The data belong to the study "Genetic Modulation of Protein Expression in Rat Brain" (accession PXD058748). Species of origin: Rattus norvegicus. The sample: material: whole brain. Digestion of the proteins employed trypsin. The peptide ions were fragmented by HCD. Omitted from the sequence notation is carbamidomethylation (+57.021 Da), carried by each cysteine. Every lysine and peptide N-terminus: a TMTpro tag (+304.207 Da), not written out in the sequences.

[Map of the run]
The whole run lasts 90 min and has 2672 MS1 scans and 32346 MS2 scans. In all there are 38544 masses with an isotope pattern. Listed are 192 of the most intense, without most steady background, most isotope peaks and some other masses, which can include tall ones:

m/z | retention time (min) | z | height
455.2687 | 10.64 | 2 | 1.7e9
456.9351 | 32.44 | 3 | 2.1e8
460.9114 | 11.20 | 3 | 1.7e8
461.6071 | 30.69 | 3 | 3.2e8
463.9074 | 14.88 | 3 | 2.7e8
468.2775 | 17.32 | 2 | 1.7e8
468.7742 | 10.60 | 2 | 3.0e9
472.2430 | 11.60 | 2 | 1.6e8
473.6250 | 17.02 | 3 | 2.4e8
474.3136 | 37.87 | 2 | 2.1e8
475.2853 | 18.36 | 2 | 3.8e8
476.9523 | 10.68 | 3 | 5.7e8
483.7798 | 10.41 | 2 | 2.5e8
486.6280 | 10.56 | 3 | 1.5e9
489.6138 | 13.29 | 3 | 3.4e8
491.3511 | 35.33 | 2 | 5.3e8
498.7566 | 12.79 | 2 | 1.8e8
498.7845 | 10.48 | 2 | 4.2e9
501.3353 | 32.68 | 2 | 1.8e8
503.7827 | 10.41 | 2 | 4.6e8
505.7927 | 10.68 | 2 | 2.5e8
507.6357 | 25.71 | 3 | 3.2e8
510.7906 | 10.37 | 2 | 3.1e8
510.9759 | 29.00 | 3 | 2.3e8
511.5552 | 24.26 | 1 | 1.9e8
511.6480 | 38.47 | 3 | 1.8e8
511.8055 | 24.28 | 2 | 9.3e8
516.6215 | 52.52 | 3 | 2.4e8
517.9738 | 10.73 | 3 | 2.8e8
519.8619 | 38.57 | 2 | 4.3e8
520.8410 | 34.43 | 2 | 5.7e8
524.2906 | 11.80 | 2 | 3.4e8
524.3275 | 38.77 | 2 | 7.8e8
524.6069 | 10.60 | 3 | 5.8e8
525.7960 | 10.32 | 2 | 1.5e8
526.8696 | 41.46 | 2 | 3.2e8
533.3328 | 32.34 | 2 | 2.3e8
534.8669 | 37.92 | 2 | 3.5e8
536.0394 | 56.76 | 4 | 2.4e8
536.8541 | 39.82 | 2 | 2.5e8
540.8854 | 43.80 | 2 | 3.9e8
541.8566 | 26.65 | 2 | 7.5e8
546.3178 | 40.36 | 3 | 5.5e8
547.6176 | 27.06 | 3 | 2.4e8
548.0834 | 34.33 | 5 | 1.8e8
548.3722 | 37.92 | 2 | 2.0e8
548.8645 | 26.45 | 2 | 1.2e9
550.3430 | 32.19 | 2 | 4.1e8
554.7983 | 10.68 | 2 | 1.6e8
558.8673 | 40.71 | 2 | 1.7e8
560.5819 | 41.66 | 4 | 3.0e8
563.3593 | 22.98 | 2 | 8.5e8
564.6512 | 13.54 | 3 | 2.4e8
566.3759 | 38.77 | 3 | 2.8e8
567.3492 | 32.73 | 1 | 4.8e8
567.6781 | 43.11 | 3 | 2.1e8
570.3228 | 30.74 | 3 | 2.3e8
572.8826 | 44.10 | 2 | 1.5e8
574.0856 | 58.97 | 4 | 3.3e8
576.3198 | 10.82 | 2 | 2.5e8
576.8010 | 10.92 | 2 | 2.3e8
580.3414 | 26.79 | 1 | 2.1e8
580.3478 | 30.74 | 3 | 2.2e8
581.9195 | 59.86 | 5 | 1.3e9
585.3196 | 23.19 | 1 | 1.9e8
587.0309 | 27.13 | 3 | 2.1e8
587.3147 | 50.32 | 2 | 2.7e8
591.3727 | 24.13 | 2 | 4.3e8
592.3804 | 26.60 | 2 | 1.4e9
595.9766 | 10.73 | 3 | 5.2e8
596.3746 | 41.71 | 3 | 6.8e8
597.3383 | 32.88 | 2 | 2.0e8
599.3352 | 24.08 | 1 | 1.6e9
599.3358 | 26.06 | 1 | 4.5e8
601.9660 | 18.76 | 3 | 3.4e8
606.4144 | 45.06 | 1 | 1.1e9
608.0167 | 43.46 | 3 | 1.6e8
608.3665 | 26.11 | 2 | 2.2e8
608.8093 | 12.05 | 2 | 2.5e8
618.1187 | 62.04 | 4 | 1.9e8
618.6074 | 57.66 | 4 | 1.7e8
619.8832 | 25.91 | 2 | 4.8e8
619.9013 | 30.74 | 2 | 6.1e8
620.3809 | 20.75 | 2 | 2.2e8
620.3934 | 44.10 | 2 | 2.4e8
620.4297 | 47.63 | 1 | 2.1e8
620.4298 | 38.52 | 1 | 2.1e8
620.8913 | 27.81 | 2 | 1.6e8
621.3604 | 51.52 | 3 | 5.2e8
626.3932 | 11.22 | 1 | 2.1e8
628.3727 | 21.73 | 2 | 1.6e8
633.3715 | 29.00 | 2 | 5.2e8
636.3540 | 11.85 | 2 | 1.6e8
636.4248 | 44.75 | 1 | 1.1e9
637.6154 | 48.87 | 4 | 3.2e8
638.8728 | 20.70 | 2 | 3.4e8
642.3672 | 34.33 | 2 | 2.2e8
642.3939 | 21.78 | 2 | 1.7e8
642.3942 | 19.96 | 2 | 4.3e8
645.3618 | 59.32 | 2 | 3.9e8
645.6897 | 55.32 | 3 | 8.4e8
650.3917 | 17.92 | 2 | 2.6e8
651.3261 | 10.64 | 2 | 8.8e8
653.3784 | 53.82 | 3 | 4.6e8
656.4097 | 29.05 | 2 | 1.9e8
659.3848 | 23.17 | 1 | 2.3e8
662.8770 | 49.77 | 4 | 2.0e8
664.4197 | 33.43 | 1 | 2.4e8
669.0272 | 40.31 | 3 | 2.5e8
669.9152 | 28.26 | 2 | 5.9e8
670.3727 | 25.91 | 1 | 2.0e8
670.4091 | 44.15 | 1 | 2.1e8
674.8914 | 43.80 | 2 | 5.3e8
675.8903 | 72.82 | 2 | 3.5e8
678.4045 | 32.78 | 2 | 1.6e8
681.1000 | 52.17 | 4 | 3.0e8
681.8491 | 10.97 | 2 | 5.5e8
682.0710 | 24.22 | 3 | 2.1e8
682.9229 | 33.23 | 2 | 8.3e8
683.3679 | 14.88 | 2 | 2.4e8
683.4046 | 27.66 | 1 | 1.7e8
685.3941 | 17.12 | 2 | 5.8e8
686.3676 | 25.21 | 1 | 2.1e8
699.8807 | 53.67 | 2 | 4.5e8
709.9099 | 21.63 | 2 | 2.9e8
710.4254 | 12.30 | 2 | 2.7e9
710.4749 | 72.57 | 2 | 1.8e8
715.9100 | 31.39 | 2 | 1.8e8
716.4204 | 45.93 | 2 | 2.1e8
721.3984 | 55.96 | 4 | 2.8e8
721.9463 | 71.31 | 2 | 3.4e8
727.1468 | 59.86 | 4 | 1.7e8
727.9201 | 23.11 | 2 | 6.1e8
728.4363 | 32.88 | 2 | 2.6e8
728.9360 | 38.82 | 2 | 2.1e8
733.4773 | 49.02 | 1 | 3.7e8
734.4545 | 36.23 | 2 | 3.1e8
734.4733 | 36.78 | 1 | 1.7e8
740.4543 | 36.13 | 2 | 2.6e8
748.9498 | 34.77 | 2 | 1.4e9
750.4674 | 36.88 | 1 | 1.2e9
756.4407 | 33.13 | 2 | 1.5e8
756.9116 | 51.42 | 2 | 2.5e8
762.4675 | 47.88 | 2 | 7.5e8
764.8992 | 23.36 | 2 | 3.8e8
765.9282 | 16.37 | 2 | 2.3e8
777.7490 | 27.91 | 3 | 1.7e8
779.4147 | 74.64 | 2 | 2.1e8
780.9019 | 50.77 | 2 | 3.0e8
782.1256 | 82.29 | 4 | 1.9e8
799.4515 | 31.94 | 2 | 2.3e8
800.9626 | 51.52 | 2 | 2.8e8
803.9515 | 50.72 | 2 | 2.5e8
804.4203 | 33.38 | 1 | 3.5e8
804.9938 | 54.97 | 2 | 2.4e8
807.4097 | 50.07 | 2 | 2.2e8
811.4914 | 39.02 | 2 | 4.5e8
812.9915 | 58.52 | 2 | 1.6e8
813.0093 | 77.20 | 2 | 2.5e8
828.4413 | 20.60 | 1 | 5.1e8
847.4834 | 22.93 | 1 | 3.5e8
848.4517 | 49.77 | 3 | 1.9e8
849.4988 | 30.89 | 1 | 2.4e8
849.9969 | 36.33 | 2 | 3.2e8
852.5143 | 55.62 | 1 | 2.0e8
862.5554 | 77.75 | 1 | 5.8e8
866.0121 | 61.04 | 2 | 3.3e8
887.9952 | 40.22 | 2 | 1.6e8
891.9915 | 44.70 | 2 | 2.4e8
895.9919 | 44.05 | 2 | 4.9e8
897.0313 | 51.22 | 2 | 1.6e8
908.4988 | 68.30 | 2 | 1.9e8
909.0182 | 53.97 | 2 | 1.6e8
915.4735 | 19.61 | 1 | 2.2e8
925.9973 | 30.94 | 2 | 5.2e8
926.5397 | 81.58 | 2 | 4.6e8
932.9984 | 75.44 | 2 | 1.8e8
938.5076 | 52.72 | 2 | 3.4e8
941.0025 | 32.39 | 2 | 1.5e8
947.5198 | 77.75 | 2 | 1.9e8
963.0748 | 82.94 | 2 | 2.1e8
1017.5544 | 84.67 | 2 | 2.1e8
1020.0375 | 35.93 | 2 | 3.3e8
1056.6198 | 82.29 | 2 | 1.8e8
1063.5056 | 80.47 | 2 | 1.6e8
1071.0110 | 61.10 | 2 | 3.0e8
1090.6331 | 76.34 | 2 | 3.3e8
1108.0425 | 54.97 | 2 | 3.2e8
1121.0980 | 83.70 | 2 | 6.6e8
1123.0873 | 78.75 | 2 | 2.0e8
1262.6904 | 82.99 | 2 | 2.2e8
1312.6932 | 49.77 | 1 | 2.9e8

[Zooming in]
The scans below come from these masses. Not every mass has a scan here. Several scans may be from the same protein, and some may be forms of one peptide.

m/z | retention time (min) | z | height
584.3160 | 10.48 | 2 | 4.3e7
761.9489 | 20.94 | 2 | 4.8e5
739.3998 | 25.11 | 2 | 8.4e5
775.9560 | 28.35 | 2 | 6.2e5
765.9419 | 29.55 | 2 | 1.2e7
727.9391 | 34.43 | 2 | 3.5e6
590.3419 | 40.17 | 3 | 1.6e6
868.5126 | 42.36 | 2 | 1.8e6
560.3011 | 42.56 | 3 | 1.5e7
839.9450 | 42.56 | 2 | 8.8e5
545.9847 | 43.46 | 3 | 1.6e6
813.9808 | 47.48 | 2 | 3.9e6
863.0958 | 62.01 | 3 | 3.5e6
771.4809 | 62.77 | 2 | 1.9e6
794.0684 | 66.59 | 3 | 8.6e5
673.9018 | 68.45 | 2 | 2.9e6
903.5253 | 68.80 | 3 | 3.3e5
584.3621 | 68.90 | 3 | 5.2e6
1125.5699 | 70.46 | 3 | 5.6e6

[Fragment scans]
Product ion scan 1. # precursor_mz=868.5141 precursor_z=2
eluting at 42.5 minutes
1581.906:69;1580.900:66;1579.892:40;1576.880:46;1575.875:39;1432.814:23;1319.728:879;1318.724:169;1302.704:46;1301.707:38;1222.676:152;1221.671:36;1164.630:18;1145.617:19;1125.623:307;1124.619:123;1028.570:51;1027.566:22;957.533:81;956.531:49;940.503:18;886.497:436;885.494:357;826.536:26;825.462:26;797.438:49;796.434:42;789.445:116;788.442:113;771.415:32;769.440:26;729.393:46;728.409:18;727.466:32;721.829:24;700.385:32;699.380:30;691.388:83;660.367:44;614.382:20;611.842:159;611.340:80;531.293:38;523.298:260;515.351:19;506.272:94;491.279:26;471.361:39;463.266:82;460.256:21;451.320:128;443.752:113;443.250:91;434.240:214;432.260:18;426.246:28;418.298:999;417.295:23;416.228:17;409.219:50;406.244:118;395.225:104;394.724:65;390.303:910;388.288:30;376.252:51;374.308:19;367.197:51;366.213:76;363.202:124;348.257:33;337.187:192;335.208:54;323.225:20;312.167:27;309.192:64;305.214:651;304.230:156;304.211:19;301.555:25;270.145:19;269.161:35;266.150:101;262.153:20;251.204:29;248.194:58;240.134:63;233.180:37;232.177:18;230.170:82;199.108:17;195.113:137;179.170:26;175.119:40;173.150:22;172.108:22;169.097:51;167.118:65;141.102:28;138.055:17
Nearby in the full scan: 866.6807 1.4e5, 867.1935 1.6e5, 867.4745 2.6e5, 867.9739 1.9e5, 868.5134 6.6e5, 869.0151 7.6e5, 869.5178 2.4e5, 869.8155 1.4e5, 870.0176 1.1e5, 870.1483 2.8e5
Peptide: LPPPAAPPPAPPPGR
Confidence in the match: near certain
Source protein: FMR1 autosomal homolog 2 (Fxr2, A0A8J8YNR6)
Annotation: 175.119 [y1] | 240.134 [internal PAA] | 266.150 [internal PPA] | 305.214 [intact tag] | 312.167 [y3-NH3] | 337.187 [internal PPAA] | 363.202 [internal PPPA] | 390.303 [a1] | 394.724 [y8^2+] | 409.219 [y4-NH3] | 418.298 [b1] | 426.246 [y4] | 434.240 [internal PPPAA] | 443.250 [y9^2+] | 460.256 [internal PPPAP] | 506.272 [y5-NH3] | 515.351 [b2] | 523.298 [y5] | 531.293 [internal PPPAAP] | 611.340 [y13^2+] | 691.388 [y7] | 771.415 [y8-NH3] | 788.442 [y8] | 789.445 [y8 iso1] | 885.494 [y9] | 956.531 [y10] | 1027.566 [y11] | 1124.619 [y12] | 1221.671 [y13] | 1301.707 [y14-NH3] | 1302.704 [y14-NH3 iso1] | 1318.724 [y14]

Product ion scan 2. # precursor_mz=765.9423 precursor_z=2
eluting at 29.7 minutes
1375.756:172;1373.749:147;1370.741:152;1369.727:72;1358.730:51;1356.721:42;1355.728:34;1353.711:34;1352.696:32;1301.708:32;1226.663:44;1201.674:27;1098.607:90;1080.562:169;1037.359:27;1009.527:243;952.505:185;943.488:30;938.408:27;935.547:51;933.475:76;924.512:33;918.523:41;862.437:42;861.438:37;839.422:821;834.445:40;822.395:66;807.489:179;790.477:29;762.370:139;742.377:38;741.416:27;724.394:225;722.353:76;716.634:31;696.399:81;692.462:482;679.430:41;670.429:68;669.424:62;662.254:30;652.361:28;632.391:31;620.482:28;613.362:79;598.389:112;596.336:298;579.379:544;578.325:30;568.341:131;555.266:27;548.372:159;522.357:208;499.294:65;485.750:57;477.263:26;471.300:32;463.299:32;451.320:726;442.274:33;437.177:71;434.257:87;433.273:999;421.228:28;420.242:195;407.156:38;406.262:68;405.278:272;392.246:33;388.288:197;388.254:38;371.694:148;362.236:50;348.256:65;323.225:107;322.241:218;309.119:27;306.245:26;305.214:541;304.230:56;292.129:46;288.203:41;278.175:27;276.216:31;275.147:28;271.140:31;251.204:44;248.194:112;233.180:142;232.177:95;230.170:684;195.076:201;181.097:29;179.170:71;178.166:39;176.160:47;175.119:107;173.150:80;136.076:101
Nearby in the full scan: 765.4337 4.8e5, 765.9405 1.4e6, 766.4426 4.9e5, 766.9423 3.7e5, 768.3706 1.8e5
Peptide: QYQDLGAK
Confidence in the match: near certain
Source protein: AFG3 like matrix AAA peptidase subunit 2 (Afg3l2, F1LN92)
Annotation: 136.076 [Imm-Y] | 292.129 [internal YQ] | 305.214 [intact tag] | 405.278 [a1] | 407.156 [internal YQD] | 433.273 [b1] | 451.320 [y1] | 522.357 [y2] | 568.341 [a2] | 578.325 [b2-H2O] | 579.379 [y3] | 596.336 [b2] | 692.462 [y4] | 696.399 [a3] | 724.394 [b3] | 807.489 [y5] | 822.395 [b4-NH3] | 839.422 [b4] | 918.523 [y6-NH3] | 924.512 [a5] | 935.547 [y6] | 952.505 [b5] | 1009.527 [b6] | 1080.562 [b7] | 1098.607 [y7]

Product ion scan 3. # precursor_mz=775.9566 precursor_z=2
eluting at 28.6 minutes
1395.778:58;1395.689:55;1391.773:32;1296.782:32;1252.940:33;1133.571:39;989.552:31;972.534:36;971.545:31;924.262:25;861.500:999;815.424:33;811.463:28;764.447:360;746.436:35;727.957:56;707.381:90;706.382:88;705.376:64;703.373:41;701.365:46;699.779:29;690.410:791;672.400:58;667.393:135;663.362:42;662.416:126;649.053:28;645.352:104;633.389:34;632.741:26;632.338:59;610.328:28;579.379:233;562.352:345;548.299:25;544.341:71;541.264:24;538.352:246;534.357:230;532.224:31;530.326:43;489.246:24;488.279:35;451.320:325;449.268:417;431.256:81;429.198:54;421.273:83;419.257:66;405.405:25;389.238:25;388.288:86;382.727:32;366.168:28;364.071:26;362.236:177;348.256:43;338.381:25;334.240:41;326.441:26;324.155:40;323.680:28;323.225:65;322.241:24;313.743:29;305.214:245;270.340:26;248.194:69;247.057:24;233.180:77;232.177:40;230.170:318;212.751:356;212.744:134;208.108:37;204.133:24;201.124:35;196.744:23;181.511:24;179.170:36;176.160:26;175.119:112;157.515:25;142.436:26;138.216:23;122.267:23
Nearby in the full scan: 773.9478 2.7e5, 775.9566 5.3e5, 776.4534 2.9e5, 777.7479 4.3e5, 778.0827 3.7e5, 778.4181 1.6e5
Peptide: GSLQPPESK
Confidence in the match: near certain
Source protein: Amyloid beta precursor like protein 1 (Aplp1, A6J9X4)
Annotation: 201.124 [internal SL] | 305.214 [intact tag] | 324.155 [internal PPE] | 334.240 [a1] | 362.236 [b1] | 382.727 [y4^2+] | 421.273 [a2] | 431.256 [y5^2+] | 449.268 [b2] | 451.320 [y1] | 534.357 [a3] | 538.352 [y2] | 544.341 [b3-H2O] | 562.352 [b3] | 662.416 [a4] | 667.393 [y3] | 672.400 [b4-H2O] | 690.410 [b4] | 746.436 [y4-H2O] | 764.447 [y4] | 861.500 [y5] | 971.545 [y6-H2O] | 972.534 [y6-NH3] | 989.552 [y6]

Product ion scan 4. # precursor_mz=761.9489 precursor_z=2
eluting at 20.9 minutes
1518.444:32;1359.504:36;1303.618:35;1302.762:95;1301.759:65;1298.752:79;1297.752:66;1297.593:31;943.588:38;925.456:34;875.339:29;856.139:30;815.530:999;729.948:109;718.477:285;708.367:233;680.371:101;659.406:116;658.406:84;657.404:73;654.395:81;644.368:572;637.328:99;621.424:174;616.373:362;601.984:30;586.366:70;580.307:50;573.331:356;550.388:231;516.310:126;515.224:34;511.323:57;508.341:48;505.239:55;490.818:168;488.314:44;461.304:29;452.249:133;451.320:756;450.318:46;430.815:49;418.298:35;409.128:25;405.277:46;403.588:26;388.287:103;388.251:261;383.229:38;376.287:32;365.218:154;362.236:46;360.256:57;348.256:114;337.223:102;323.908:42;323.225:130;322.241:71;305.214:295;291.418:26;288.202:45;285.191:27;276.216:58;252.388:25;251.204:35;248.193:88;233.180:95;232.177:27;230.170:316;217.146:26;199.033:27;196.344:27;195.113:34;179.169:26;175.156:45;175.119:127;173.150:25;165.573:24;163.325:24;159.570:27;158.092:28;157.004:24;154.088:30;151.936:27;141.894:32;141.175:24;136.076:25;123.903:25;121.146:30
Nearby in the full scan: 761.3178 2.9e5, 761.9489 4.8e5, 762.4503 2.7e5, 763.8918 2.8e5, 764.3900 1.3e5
Peptide: M[Oxidation]QGAPPAVK
Confidence in the match: near certain
Source protein: SET binding factor 1 (Sbf1, M0RAP5)
Annotation: 305.214 [intact tag] | 365.218 [internal PPAV] | 451.320 [y1] | 452.249 [b1] | 516.310 [b2-CH4SO] | 550.388 [y2] | 573.331 [b3-CH4SO] | 580.307 [b2] | 621.424 [y3] | 637.328 [b3] | 644.368 [b4-CH4SO] | 680.371 [a4] | 708.367 [b4] | 718.477 [y4] | 729.948 [precursor-CH4SO^2+] | 815.530 [y5] | 943.588 [y7]

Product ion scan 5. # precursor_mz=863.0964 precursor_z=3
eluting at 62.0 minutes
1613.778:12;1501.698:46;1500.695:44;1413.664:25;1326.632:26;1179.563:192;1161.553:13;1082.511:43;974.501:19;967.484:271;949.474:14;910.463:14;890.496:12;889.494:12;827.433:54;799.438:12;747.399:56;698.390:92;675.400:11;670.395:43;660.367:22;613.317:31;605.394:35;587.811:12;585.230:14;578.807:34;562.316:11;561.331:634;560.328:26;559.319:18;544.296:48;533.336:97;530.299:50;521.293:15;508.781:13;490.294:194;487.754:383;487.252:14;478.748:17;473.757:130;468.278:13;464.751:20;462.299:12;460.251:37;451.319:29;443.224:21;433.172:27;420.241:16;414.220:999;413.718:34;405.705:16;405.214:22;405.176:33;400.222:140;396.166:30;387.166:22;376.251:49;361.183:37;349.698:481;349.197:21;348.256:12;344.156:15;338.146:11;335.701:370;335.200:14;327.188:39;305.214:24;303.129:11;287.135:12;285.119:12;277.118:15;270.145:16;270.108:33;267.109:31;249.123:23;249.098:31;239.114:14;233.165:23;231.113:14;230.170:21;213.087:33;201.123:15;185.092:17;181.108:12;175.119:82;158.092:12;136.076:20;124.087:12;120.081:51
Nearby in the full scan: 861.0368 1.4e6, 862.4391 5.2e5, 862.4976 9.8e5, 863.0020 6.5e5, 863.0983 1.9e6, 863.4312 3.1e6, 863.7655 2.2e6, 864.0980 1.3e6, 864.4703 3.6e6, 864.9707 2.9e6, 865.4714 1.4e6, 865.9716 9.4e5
Peptide: ANAHEFISSFPDGYSTVVGER
Confidence in the match: near certain
Source protein: Mitochondrial potassium channel ATP-binding subunit (Abcb8, Q5RKI8)
Annotation: 120.081 [Imm-F] | 136.076 [Imm-Y] | 158.092 [y1-NH3] | 175.119 [y1] | 185.092 [internal PD-CO] | 201.123 [internal IS] | 213.087 [internal PD] | 239.114 [internal HE-CO] | 249.098 [internal HE-H2O] | 249.123 [internal EF-CO] | 267.109 [internal HE] | 270.108 [internal PDG] | 277.118 [internal EF] | 287.135 [y2-NH3] | 305.214 [intact tag] | 338.146 [internal AHE] | 344.156 [y3-NH3] | 348.256 [a1] | 349.698 [b4^2+] | 361.183 [y3] | 376.251 [b1] | 405.214 [b5-H2O^2+] | 405.705 [b5-NH3^2+] | 414.220 [b5^2+] | 433.172 [internal PDGY] | 443.224 [y4-NH3] | 460.251 [y4] | 462.299 [a2] | 478.748 [b6-H2O^2+] | 487.754 [b6^2+] | 490.294 [b2] | 533.336 [a3] | 544.296 [b7^2+] | 559.319 [y5] | 561.331 [b3] | 578.807 [b8-H2O^2+] | 587.811 [b8^2+] | 660.367 [y6] | 670.395 [a4] | 698.390 [b4] | 747.399 [y7] | 799.438 [a5] | 827.433 [b5] | 910.463 [y8] | 949.474 [y9-H2O] | 967.484 [y9] | 974.501 [b6] | 1082.511 [y10] | 1161.553 [y11-H2O] | 1179.563 [y11] | 1326.632 [y12] | 1413.664 [y13] | 1500.695 [y14] | 1501.698 [y14 iso1] | 1613.778 [y15]

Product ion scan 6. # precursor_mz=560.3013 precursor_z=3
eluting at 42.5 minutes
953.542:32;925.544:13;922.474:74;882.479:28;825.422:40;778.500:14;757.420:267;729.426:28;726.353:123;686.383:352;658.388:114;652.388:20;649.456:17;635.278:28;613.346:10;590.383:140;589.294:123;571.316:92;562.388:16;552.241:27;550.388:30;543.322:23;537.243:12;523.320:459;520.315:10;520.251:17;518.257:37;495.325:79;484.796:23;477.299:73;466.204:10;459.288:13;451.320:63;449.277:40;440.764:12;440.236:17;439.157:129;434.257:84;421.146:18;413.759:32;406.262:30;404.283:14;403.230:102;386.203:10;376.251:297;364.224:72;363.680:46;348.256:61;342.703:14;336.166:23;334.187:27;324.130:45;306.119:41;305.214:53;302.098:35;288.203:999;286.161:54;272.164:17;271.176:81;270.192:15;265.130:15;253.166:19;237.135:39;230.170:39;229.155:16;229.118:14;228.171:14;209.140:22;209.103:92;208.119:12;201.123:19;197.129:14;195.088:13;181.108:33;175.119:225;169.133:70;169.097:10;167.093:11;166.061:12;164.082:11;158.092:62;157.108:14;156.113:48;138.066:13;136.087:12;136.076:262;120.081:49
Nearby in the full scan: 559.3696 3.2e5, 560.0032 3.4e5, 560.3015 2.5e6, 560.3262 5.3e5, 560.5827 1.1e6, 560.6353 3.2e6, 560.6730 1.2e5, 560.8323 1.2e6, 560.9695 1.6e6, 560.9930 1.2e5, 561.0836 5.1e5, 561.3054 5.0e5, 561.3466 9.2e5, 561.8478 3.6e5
Peptide: AFYAPVHADDLR
Confidence in the match: near certain
Source protein: Solute carrier family 12 member 2 (Slc12a2, E9PTX9)
Annotation: 120.081 [Imm-F] | 136.076 [Imm-Y] | 157.108 [y1-H2O] | 158.092 [y1-NH3] | 169.097 [internal AP] | 169.133 [internal PV-CO] | 175.119 [y1] | 181.108 [internal HA-CO] | 197.129 [internal PV] | 201.123 [internal DL-CO] | 209.103 [internal HA] | 209.140 [internal VH-CO] | 229.118 [internal DL] | 237.135 [internal VH] | 270.192 [y2-H2O] | 271.176 [y2-NH3] | 288.203 [y2] | 302.098 [internal ADD] | 305.214 [intact tag] | 324.130 [internal HAD] | 334.187 [internal PVH] | 348.256 [a1] | 363.680 [y6^2+] | 376.251 [b1] | 386.203 [y3-NH3] | 403.230 [y3] | 439.157 [internal HADD] | 495.325 [a2] | 518.257 [y4] | 520.251 [internal PVHAD] | 523.320 [b2] | 589.294 [y5] | 635.278 [internal PVHADD] | 658.388 [a3] | 686.383 [b3] | 726.353 [y6] | 729.426 [a4] | 757.420 [b4] | 825.422 [y7] | 922.474 [y8] | 925.544 [a6] | 953.542 [b6]

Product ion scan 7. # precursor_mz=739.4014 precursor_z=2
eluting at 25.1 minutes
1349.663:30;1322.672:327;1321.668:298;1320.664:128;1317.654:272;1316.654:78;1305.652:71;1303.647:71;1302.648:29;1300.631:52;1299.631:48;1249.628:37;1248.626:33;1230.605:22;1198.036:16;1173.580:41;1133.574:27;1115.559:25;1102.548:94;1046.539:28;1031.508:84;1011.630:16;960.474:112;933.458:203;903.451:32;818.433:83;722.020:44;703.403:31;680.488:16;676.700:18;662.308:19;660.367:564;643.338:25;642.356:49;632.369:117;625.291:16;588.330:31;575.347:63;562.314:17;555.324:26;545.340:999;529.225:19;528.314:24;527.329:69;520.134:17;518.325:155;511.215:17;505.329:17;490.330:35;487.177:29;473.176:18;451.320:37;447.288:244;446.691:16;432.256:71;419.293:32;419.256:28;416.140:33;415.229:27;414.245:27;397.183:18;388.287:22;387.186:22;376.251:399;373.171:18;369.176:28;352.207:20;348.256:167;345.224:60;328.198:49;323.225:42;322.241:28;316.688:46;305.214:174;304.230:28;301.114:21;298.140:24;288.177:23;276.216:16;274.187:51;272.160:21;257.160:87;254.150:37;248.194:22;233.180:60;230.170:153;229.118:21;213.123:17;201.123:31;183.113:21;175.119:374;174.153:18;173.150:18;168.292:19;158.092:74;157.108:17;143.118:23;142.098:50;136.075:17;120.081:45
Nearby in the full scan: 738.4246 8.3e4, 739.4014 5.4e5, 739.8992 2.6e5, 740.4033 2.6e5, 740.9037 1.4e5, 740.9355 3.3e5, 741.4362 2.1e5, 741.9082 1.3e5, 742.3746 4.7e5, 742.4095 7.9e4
Peptide: AAAGGADDLSAVR
Confidence in the match: near certain
Source protein: FHF complex subunit HOOK-interacting protein 1B (Fhip1b, Q66H54)
Annotation: 157.108 [y1-H2O] | 158.092 [y1-NH3] | 175.119 [y1] | 183.113 [internal LS-H2O] | 201.123 [internal LS] | 229.118 [internal DL] | 254.150 [internal LSA-H2O] | 257.160 [y2-NH3] | 272.160 [internal LSA] | 274.187 [y2] | 301.114 [internal GGAD] | 305.214 [intact tag] | 328.198 [y3-NH3] | 345.224 [y3] | 348.256 [a1] | 376.251 [b1] | 387.186 [internal DLSA] | 414.245 [y4-H2O] | 415.229 [y4-NH3] | 419.293 [a2] | 432.256 [y4] | 447.288 [b2] | 490.330 [a3] | 518.325 [b3] | 527.329 [y5-H2O] | 528.314 [y5-NH3] | 545.340 [y5] | 575.347 [b4] | 632.369 [b5] | 642.356 [y6-H2O] | 643.338 [y6-NH3] | 660.367 [y6] | 703.403 [b6] | 818.433 [b7] | 903.451 [y9] | 933.458 [b8] | 960.474 [y10] | 1031.508 [y11] | 1046.539 [b9] | 1102.548 [y12] | 1115.559 [b10-H2O] | 1133.574 [b10]

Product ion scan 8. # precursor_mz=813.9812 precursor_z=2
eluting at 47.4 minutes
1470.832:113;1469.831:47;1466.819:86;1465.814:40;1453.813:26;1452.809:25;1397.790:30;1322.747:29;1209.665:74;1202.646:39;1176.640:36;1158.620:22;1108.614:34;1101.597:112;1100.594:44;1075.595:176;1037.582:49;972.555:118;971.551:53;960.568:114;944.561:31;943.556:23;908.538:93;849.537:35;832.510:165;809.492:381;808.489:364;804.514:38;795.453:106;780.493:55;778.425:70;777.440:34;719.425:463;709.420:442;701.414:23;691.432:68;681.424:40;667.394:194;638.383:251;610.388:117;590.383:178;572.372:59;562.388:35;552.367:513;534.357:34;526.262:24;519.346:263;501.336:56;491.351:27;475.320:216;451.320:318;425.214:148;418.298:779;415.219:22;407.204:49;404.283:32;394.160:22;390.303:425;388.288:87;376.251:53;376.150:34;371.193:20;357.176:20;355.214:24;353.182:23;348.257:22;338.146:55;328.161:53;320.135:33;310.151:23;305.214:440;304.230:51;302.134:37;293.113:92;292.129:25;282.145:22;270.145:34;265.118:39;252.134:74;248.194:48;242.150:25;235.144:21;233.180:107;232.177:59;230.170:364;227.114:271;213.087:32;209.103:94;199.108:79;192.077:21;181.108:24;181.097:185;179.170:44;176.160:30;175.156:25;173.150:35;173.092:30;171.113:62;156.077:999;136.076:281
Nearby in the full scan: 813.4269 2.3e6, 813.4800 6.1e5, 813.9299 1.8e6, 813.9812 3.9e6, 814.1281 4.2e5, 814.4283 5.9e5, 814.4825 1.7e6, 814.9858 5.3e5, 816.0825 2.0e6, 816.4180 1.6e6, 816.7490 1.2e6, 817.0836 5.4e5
Peptide: LTAELQDTK
Confidence in the match: near certain
Source protein: Unconventional myosin-XVIIIa (Myo18a, D3ZFD0)
Annotation: 302.134 [internal TAE] | 305.214 [intact tag] | 353.182 [internal ELQ-H2O] | 357.176 [internal LQD] | 371.193 [internal ELQ] | 390.303 [a1] | 415.219 [internal TAEL] | 418.298 [b1] | 451.320 [y1] | 491.351 [a2] | 501.336 [b2-H2O] | 519.346 [b2] | 534.357 [y2-H2O] | 552.367 [y2] | 562.388 [a3] | 572.372 [b3-H2O] | 590.383 [b3] | 667.394 [y3] | 691.432 [a4] | 701.414 [b4-H2O] | 719.425 [b4] | 777.440 [y4-H2O] | 778.425 [y4-NH3] | 795.453 [y4] | 804.514 [a5] | 832.510 [b5] | 908.538 [y5] | 960.568 [b6] | 1037.582 [y6] | 1075.595 [b7] | 1108.614 [y7] | 1176.640 [b8] | 1209.665 [y8]

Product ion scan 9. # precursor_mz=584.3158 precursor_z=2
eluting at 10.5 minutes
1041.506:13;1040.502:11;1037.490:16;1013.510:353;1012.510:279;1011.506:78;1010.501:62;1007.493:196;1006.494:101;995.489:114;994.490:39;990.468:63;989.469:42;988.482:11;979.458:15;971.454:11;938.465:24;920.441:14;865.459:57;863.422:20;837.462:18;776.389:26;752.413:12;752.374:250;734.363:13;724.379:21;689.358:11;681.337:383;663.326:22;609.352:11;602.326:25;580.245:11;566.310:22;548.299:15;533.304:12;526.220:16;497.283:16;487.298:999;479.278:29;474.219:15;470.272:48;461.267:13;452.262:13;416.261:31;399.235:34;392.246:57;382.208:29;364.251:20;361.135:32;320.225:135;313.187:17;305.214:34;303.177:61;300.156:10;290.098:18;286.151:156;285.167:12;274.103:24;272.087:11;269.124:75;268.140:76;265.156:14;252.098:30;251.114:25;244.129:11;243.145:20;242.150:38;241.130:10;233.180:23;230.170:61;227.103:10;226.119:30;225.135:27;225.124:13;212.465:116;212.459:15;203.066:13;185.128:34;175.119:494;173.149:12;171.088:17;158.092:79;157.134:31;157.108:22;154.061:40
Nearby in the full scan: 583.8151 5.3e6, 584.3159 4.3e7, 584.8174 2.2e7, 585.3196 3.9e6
Peptide: SSSDALQR
Confidence in the match: near certain
Source protein: Serine incorporator 5 (Serinc5, Q63175)
Annotation: 157.108 [y1-H2O] | 157.134 [internal AL-CO] | 158.092 [y1-NH3] | 175.119 [y1] | 185.128 [internal AL] | 203.066 [internal SD] | 242.150 [internal LQ] | 272.087 [internal SSD-H2O] | 274.103 [internal SDA] | 285.167 [y2-H2O] | 286.151 [y2-NH3] | 290.098 [internal SSD] | 300.156 [internal DAL] | 303.177 [y2] | 305.214 [intact tag] | 313.187 [internal ALQ] | 361.135 [internal SSDA] | 364.251 [a1] | 392.246 [b1] | 399.235 [y3-NH3] | 416.261 [y3] | 461.267 [b2-H2O] | 470.272 [y4-NH3] | 479.278 [b2] | 487.298 [y4] | 548.299 [b3-H2O] | 566.310 [b3] | 602.326 [y5] | 663.326 [b4-H2O] | 681.337 [b4] | 689.358 [y6] | 724.379 [a5] | 734.363 [b5-H2O] | 752.374 [b5] | 776.389 [y7] | 837.462 [a6] | 865.459 [b6]

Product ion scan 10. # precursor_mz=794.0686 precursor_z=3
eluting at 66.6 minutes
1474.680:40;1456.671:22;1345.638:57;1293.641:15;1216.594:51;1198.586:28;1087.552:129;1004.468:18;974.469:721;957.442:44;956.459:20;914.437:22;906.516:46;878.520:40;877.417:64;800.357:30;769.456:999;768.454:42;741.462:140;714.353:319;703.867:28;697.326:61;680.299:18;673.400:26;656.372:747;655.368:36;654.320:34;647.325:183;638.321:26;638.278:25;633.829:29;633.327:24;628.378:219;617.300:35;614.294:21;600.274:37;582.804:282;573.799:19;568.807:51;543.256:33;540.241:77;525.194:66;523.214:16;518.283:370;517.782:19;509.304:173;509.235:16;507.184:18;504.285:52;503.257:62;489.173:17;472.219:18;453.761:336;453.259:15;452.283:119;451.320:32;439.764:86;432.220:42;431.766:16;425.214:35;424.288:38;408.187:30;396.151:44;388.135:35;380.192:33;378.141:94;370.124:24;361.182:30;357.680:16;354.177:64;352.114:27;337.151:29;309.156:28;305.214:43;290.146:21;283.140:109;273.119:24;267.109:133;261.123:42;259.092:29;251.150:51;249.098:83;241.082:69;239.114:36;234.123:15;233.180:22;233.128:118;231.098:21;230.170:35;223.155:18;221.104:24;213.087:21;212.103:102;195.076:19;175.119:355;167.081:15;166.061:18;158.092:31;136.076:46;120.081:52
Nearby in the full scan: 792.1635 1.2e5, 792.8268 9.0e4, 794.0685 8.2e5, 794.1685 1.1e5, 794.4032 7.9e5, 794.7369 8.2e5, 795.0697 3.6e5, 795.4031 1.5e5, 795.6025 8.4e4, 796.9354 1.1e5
Peptide: FGFLHEEELPYPNAAADR
Confidence in the match: near certain
Source protein: USP6 N-terminal-like protein (Usp6nl, A0A8I6AXD4)
Annotation: 120.081 [Imm-F] | 136.076 [Imm-Y] | 158.092 [y1-NH3] | 175.119 [y1] | 212.103 [internal PN] | 223.155 [internal LH-CO] | 231.098 [internal EE-CO] | 233.128 [internal PY-CO] | 239.114 [internal HE-CO] | 241.082 [internal EE-H2O] | 249.098 [internal HE-H2O] | 251.150 [internal LH] | 259.092 [internal EE] | 261.123 [internal PY] | 267.109 [internal HE] | 273.119 [y2-NH3] | 283.140 [internal PNA] | 290.146 [y2] | 305.214 [intact tag] | 309.156 [y6^2+] | 354.177 [internal PNAA] | 357.680 [y7^2+] | 361.182 [y3] | 370.124 [internal EEE-H2O] | 378.141 [internal HEE-H2O] | 380.192 [internal LHE] | 388.135 [internal EEE] | 396.151 [internal HEE] | 424.288 [a1] | 425.214 [internal PNAAA] | 432.220 [y4] | 452.283 [b1] | 453.761 [b5^2+] | 472.219 [internal PYPN] | 503.257 [y5] | 509.235 [internal LHEE] | 509.304 [b2] | 518.283 [b6^2+] | 525.194 [internal HEEE] | 540.241 [internal PNAAAD] | 543.256 [internal PYPNA] | 573.799 [b7-H2O^2+] | 582.804 [b7^2+] | 600.274 [y6-NH3] | 614.294 [internal PYPNAA] | 617.300 [y6] | 628.378 [a3] | 638.321 [b8-H2O^2+] | 647.325 [b8^2+] | 656.372 [b3] | 697.326 [y7-NH3] | 703.867 [b9^2+] | 714.353 [y7] | 741.462 [a4] | 769.456 [b4] | 877.417 [y8] | 878.520 [a5] | 906.516 [b5] | 956.459 [y9-H2O] | 957.442 [y9-NH3] | 974.469 [y9] | 1087.552 [y10] | 1198.586 [y11-H2O] | 1216.594 [y11] | 1293.641 [b8] | 1345.638 [y12] | 1456.671 [y13-H2O] | 1474.680 [y13]

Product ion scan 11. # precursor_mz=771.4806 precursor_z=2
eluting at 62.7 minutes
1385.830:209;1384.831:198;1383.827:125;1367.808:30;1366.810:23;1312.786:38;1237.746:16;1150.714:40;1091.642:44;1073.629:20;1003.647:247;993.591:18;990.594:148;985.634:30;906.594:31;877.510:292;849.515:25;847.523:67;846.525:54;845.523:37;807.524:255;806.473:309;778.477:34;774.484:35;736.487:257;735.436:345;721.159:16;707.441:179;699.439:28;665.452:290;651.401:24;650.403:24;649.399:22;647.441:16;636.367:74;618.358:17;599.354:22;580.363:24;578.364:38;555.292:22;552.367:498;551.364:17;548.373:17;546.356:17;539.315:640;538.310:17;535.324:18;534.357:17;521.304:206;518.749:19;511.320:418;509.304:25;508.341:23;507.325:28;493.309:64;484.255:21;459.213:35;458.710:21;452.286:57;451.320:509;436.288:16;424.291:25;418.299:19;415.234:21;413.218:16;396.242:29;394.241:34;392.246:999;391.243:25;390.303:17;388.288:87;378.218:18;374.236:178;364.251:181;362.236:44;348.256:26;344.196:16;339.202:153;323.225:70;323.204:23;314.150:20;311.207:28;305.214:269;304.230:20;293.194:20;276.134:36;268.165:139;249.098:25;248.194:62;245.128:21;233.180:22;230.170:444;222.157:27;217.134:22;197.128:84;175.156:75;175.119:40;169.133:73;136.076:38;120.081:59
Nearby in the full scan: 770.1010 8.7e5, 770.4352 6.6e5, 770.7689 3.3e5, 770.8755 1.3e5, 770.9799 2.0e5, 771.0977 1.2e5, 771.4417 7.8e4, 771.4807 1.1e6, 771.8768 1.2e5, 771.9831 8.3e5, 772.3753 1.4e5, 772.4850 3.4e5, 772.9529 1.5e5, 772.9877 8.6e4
Peptide: SFPVAALTK
Confidence in the match: near certain
Source protein: SET binding factor 1 (Sbf1, M0RAP5)
Annotation: 120.081 [Imm-F] | 169.133 [internal PV-CO] | 197.128 [internal PV] | 217.134 [internal FP-CO] | 245.128 [internal FP] | 268.165 [internal PVA] | 305.214 [intact tag] | 339.202 [internal PVAA] | 344.196 [internal FPV] | 364.251 [a1] | 392.246 [b1] | 415.234 [internal FPVA] | 451.320 [y1] | 452.286 [internal PVAAL] | 511.320 [a2] | 521.304 [b2-H2O] | 534.357 [y2-H2O] | 539.315 [b2] | 552.367 [y2] | 618.358 [b3-H2O] | 636.367 [b3] | 647.441 [y3-H2O] | 665.452 [y3] | 707.441 [a4] | 735.436 [b4] | 736.487 [y4] | 778.477 [a5] | 806.473 [b5] | 807.524 [y5] | 849.515 [a6] | 877.510 [b6] | 906.594 [y6] | 985.634 [y7-H2O] | 990.594 [b7] | 1003.647 [y7] | 1073.629 [b8-H2O] | 1091.642 [b8] | 1150.714 [y8]

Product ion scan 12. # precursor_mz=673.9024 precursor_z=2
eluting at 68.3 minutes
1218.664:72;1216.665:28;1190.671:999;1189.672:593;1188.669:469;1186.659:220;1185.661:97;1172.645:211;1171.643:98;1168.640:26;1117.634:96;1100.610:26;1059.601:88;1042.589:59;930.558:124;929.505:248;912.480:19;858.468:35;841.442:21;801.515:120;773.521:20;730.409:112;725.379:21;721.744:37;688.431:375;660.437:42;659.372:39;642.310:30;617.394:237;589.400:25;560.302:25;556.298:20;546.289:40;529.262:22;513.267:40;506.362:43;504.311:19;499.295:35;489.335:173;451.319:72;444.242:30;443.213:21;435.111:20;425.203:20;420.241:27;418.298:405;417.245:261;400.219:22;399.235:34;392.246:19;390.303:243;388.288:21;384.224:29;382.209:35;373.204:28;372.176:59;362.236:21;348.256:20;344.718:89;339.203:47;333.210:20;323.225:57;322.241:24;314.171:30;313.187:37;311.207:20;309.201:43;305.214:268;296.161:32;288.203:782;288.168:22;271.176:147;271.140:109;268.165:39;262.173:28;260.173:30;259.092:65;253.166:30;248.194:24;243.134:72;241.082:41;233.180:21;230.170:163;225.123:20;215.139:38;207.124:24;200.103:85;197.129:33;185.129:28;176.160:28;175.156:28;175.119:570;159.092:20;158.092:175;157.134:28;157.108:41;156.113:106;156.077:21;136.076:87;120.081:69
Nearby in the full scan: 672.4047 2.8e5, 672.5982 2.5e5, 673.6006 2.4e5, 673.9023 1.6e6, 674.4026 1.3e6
Peptide: IAQALEELR
Confidence in the match: near certain
Source protein: Lamin B2 (Lmnb2, D3ZLC1)
Annotation: 157.108 [y1-H2O] | 157.134 [internal AL-CO] | 158.092 [y1-NH3] | 175.119 [y1] | 185.129 [internal AL] | 200.103 [internal AQ] | 215.139 [internal LE-CO] | 225.123 [internal LE-H2O] | 241.082 [internal EE-H2O] | 243.134 [internal LE] | 259.092 [internal EE] | 271.140 [internal AQA] | 271.176 [y2-NH3] | 288.203 [y2] | 296.161 [internal ALE-H2O] | 305.214 [intact tag] | 313.187 [internal QAL] | 314.171 [internal ALE] | 372.176 [internal LEE] | 384.224 [internal AQAL] | 390.303 [a1] | 399.235 [y3-H2O] | 400.219 [y3-NH3] | 417.245 [y3] | 418.298 [b1] | 443.213 [internal ALEE] | 489.335 [b2] | 529.262 [y4-NH3] | 546.289 [y4] | 589.400 [a3] | 617.394 [b3] | 659.372 [y5] | 660.437 [a4] | 688.431 [b4] | 730.409 [y6] | 773.521 [a5] | 801.515 [b5] | 841.442 [y7-NH3] | 858.468 [y7] | 912.480 [y8-NH3] | 929.505 [y8] | 930.558 [b6] | 1059.601 [b7]

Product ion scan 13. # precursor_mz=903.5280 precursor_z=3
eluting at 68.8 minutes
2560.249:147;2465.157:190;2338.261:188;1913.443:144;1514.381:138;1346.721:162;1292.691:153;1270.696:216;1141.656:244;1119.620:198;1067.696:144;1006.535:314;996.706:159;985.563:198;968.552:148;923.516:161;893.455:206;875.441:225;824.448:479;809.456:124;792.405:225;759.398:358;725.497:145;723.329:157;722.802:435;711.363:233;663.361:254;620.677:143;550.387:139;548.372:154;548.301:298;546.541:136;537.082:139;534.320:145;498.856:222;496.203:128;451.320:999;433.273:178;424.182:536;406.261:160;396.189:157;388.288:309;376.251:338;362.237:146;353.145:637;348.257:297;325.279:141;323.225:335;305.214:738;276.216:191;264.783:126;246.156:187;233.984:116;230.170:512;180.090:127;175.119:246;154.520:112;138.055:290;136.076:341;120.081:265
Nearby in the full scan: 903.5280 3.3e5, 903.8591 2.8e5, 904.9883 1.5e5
Peptide: AGTEETILYSDIDLKK
Confidence in the match: very likely
Source protein: Omega-amidase NIT2 (Nit2, Q497B0)
Annotation: 136.076 [Imm-Y] | 305.214 [intact tag] | 348.257 [a1] | 376.251 [b1] | 433.273 [b2] | 451.320 [y1] | 498.856 [y3^2+] | 534.320 [b3] | 663.361 [b4] | 792.405 [b5] | 875.441 [b6-H2O] | 893.455 [b6] | 996.706 [y3] | 1006.535 [b7] | 1119.620 [b8]

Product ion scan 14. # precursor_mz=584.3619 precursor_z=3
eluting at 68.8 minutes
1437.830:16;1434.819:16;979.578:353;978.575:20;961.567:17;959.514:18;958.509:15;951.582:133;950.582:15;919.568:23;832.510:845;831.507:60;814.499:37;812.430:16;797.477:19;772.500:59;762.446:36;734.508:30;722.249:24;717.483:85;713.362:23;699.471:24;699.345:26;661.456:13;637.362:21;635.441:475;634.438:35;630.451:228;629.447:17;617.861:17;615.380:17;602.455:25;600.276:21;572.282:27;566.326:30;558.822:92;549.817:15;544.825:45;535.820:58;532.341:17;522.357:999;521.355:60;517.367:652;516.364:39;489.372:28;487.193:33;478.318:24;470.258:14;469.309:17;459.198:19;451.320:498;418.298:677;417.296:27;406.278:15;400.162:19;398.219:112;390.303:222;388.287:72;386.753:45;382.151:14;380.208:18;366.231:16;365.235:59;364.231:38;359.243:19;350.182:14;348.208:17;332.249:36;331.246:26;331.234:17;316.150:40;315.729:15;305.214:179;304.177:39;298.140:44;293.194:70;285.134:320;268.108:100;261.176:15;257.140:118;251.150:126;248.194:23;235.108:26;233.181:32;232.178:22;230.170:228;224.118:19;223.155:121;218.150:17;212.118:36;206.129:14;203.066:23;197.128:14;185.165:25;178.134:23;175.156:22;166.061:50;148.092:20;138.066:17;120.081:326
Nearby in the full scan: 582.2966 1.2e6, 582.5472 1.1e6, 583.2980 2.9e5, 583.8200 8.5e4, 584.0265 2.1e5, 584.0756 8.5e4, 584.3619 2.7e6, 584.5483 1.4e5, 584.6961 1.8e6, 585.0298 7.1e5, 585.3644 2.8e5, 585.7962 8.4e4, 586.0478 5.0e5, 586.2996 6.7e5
Peptide: IVISDFHLAK
Confidence in the match: near certain
Source protein: CaM kinase-like vesicle-associated protein (Camkv, Q63092)
Annotation: 120.081 [Imm-F] | 203.066 [internal SD] | 223.155 [internal HL-CO] | 251.150 [internal HL] | 257.140 [internal FH-CO] | 285.134 [internal FH] | 298.140 [internal ISD-H2O] | 305.214 [intact tag] | 316.150 [internal ISD] | 386.753 [y4^2+] | 390.303 [a1] | 398.219 [internal FHL] | 400.162 [internal DFH] | 418.298 [b1] | 451.320 [y1] | 487.193 [internal SDFH] | 489.372 [a2] | 517.367 [b2] | 522.357 [y2] | 549.817 [b7-H2O^2+] | 558.822 [b7^2+] | 602.455 [a3] | 617.861 [y8^2+] | 630.451 [b3] | 635.441 [y3] | 699.471 [b4-H2O] | 717.483 [b4] | 772.500 [y4] | 814.499 [b5-H2O] | 832.510 [b5] | 919.568 [y5] | 951.582 [a6] | 961.567 [b6-H2O] | 979.578 [b6]

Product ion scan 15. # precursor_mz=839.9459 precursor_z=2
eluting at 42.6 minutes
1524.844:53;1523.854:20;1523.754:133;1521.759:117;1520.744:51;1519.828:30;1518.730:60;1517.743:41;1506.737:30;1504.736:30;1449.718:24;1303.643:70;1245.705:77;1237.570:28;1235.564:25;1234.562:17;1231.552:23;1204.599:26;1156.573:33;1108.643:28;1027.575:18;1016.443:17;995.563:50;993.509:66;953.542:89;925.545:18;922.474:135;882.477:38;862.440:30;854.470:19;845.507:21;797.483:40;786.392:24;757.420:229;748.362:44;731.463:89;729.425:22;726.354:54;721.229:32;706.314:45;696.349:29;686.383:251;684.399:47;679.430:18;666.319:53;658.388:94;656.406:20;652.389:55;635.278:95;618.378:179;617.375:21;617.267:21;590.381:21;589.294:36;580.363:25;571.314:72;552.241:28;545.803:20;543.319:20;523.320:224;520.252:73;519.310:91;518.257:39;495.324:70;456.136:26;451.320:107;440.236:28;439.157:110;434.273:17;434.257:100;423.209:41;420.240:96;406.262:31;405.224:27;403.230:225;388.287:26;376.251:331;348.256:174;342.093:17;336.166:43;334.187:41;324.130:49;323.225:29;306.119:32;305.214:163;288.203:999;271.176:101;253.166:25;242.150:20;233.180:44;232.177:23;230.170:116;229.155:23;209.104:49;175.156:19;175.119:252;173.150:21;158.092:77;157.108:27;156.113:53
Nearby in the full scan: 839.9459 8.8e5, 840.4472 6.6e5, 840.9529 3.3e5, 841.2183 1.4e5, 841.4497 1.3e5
The same neutral mass as scan 6, in a different charge state and at about the same time. The peaks in common include that scan's b6, y1, y2, y3, y4, y5, y6 and y8.
Peptide: AFYAPVHADDLR
Confidence in the match: near certain
Source protein: Solute carrier family 12 member 2 (Slc12a2, E9PTX9)
Annotation: 157.108 [y1-H2O] | 158.092 [y1-NH3] | 175.119 [y1] | 209.104 [internal HA] | 271.176 [y2-NH3] | 288.203 [y2] | 305.214 [intact tag] | 324.130 [internal HAD] | 334.187 [internal PVH] | 348.256 [a1] | 376.251 [b1] | 403.230 [y3] | 405.224 [internal APVH] | 439.157 [internal HADD] | 495.324 [a2] | 518.257 [y4] | 520.252 [internal PVHAD] | 523.320 [b2] | 545.803 [b7^2+] | 589.294 [y5] | 635.278 [internal PVHADD] | 658.388 [a3] | 686.383 [b3] | 696.349 [b10^2+] | 726.354 [y6] | 729.425 [a4] | 757.420 [b4] | 854.470 [b5] | 922.474 [y8] | 925.545 [a6] | 953.542 [b6] | 993.509 [y9] | 1156.573 [y10] | 1303.643 [y11]

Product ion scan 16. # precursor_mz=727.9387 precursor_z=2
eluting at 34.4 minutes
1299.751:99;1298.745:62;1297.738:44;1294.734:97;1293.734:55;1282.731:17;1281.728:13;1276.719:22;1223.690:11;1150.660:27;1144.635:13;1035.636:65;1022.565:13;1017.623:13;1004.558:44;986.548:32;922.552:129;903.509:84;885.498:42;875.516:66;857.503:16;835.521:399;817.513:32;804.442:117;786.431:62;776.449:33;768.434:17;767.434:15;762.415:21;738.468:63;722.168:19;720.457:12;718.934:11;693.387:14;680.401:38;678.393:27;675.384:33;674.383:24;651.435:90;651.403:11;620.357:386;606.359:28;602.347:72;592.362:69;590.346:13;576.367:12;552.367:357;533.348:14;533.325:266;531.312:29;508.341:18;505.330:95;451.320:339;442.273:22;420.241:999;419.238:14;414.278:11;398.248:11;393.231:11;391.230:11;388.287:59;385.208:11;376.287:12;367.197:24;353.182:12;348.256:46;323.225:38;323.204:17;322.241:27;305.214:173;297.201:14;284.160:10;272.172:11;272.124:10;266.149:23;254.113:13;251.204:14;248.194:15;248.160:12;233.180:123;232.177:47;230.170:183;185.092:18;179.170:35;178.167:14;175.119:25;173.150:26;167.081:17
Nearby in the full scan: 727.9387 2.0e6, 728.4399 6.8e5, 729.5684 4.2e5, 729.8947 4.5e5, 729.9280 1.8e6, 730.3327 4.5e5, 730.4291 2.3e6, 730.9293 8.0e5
Peptide: DISPSVTK
Confidence in the match: near certain
Source protein: RING1 and YY1 binding protein (LOC120102351, A0ABK0M3Z6)
Annotation: 167.081 [internal SP-H2O] | 185.092 [internal SP] | 254.113 [internal SPS-H2O] | 266.149 [internal PSV-H2O] | 272.124 [internal SPS] | 284.160 [internal PSV] | 305.214 [intact tag] | 385.208 [internal ISPS] | 420.241 [b1] | 451.320 [y1] | 505.330 [a2] | 533.325 [b2] | 552.367 [y2] | 592.362 [a3] | 602.347 [b3-H2O] | 620.357 [b3] | 651.435 [y3] | 718.934 [precursor-H2O^2+] | 720.457 [y4-H2O] | 738.468 [y4] | 776.449 [a5] | 786.431 [b5-H2O] | 804.442 [b5] | 817.513 [y5-H2O] | 835.521 [y5] | 875.516 [a6] | 885.498 [b6-H2O] | 903.509 [b6] | 922.552 [y6] | 986.548 [b7-H2O] | 1004.558 [b7] | 1017.623 [y7-H2O] | 1035.636 [y7]

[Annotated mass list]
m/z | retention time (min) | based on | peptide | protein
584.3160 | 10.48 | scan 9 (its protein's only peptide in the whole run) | SSSDALQR | Serinc5 (rests on one peptide)
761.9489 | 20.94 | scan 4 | M[Oxidation]QGAPPAVK | Sbf1
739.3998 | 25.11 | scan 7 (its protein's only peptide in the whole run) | AAAGGADDLSAVR | Fhip1b (rests on one peptide)
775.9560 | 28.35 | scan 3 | GSLQPPESK | Aplp1
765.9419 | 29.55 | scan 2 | QYQDLGAK | Afg3l2
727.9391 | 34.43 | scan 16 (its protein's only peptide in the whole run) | DISPSVTK | RING1 and YY1 binding protein (A0ABK0M3Z6) (rests on one peptide)
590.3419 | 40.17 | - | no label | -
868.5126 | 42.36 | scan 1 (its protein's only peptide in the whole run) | LPPPAAPPPAPPPGR | Fxr2 (rests on one peptide)
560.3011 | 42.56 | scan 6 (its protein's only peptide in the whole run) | AFYAPVHADDLR | Slc12a2 (rests on one peptide)
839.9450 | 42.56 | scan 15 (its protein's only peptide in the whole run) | AFYAPVHADDLR | Slc12a2 (rests on one peptide)
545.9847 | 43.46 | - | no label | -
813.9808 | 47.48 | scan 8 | LTAELQDTK | Myo18a
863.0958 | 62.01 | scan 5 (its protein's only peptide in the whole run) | ANAHEFISSFPDGYSTVVGER | Abcb8 (rests on one peptide)
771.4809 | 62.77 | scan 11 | SFPVAALTK | Sbf1
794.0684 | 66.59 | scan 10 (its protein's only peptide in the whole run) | FGFLHEEELPYPNAAADR | Usp6nl (rests on one peptide)
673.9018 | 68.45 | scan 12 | IAQALEELR | Lmnb2
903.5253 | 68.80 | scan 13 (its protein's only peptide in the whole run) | AGTEETILYSDIDLKK | Nit2 (rests on one peptide)
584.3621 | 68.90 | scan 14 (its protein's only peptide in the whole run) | IVISDFHLAK | Camkv (rests on one peptide)
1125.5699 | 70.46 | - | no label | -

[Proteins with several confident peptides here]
- Scans 4 and 11: 2 peptides of SET binding factor 1 (Sbf1, M0RAP5). These scans cover residues 524-532 and 955-963 of its 1893 residues.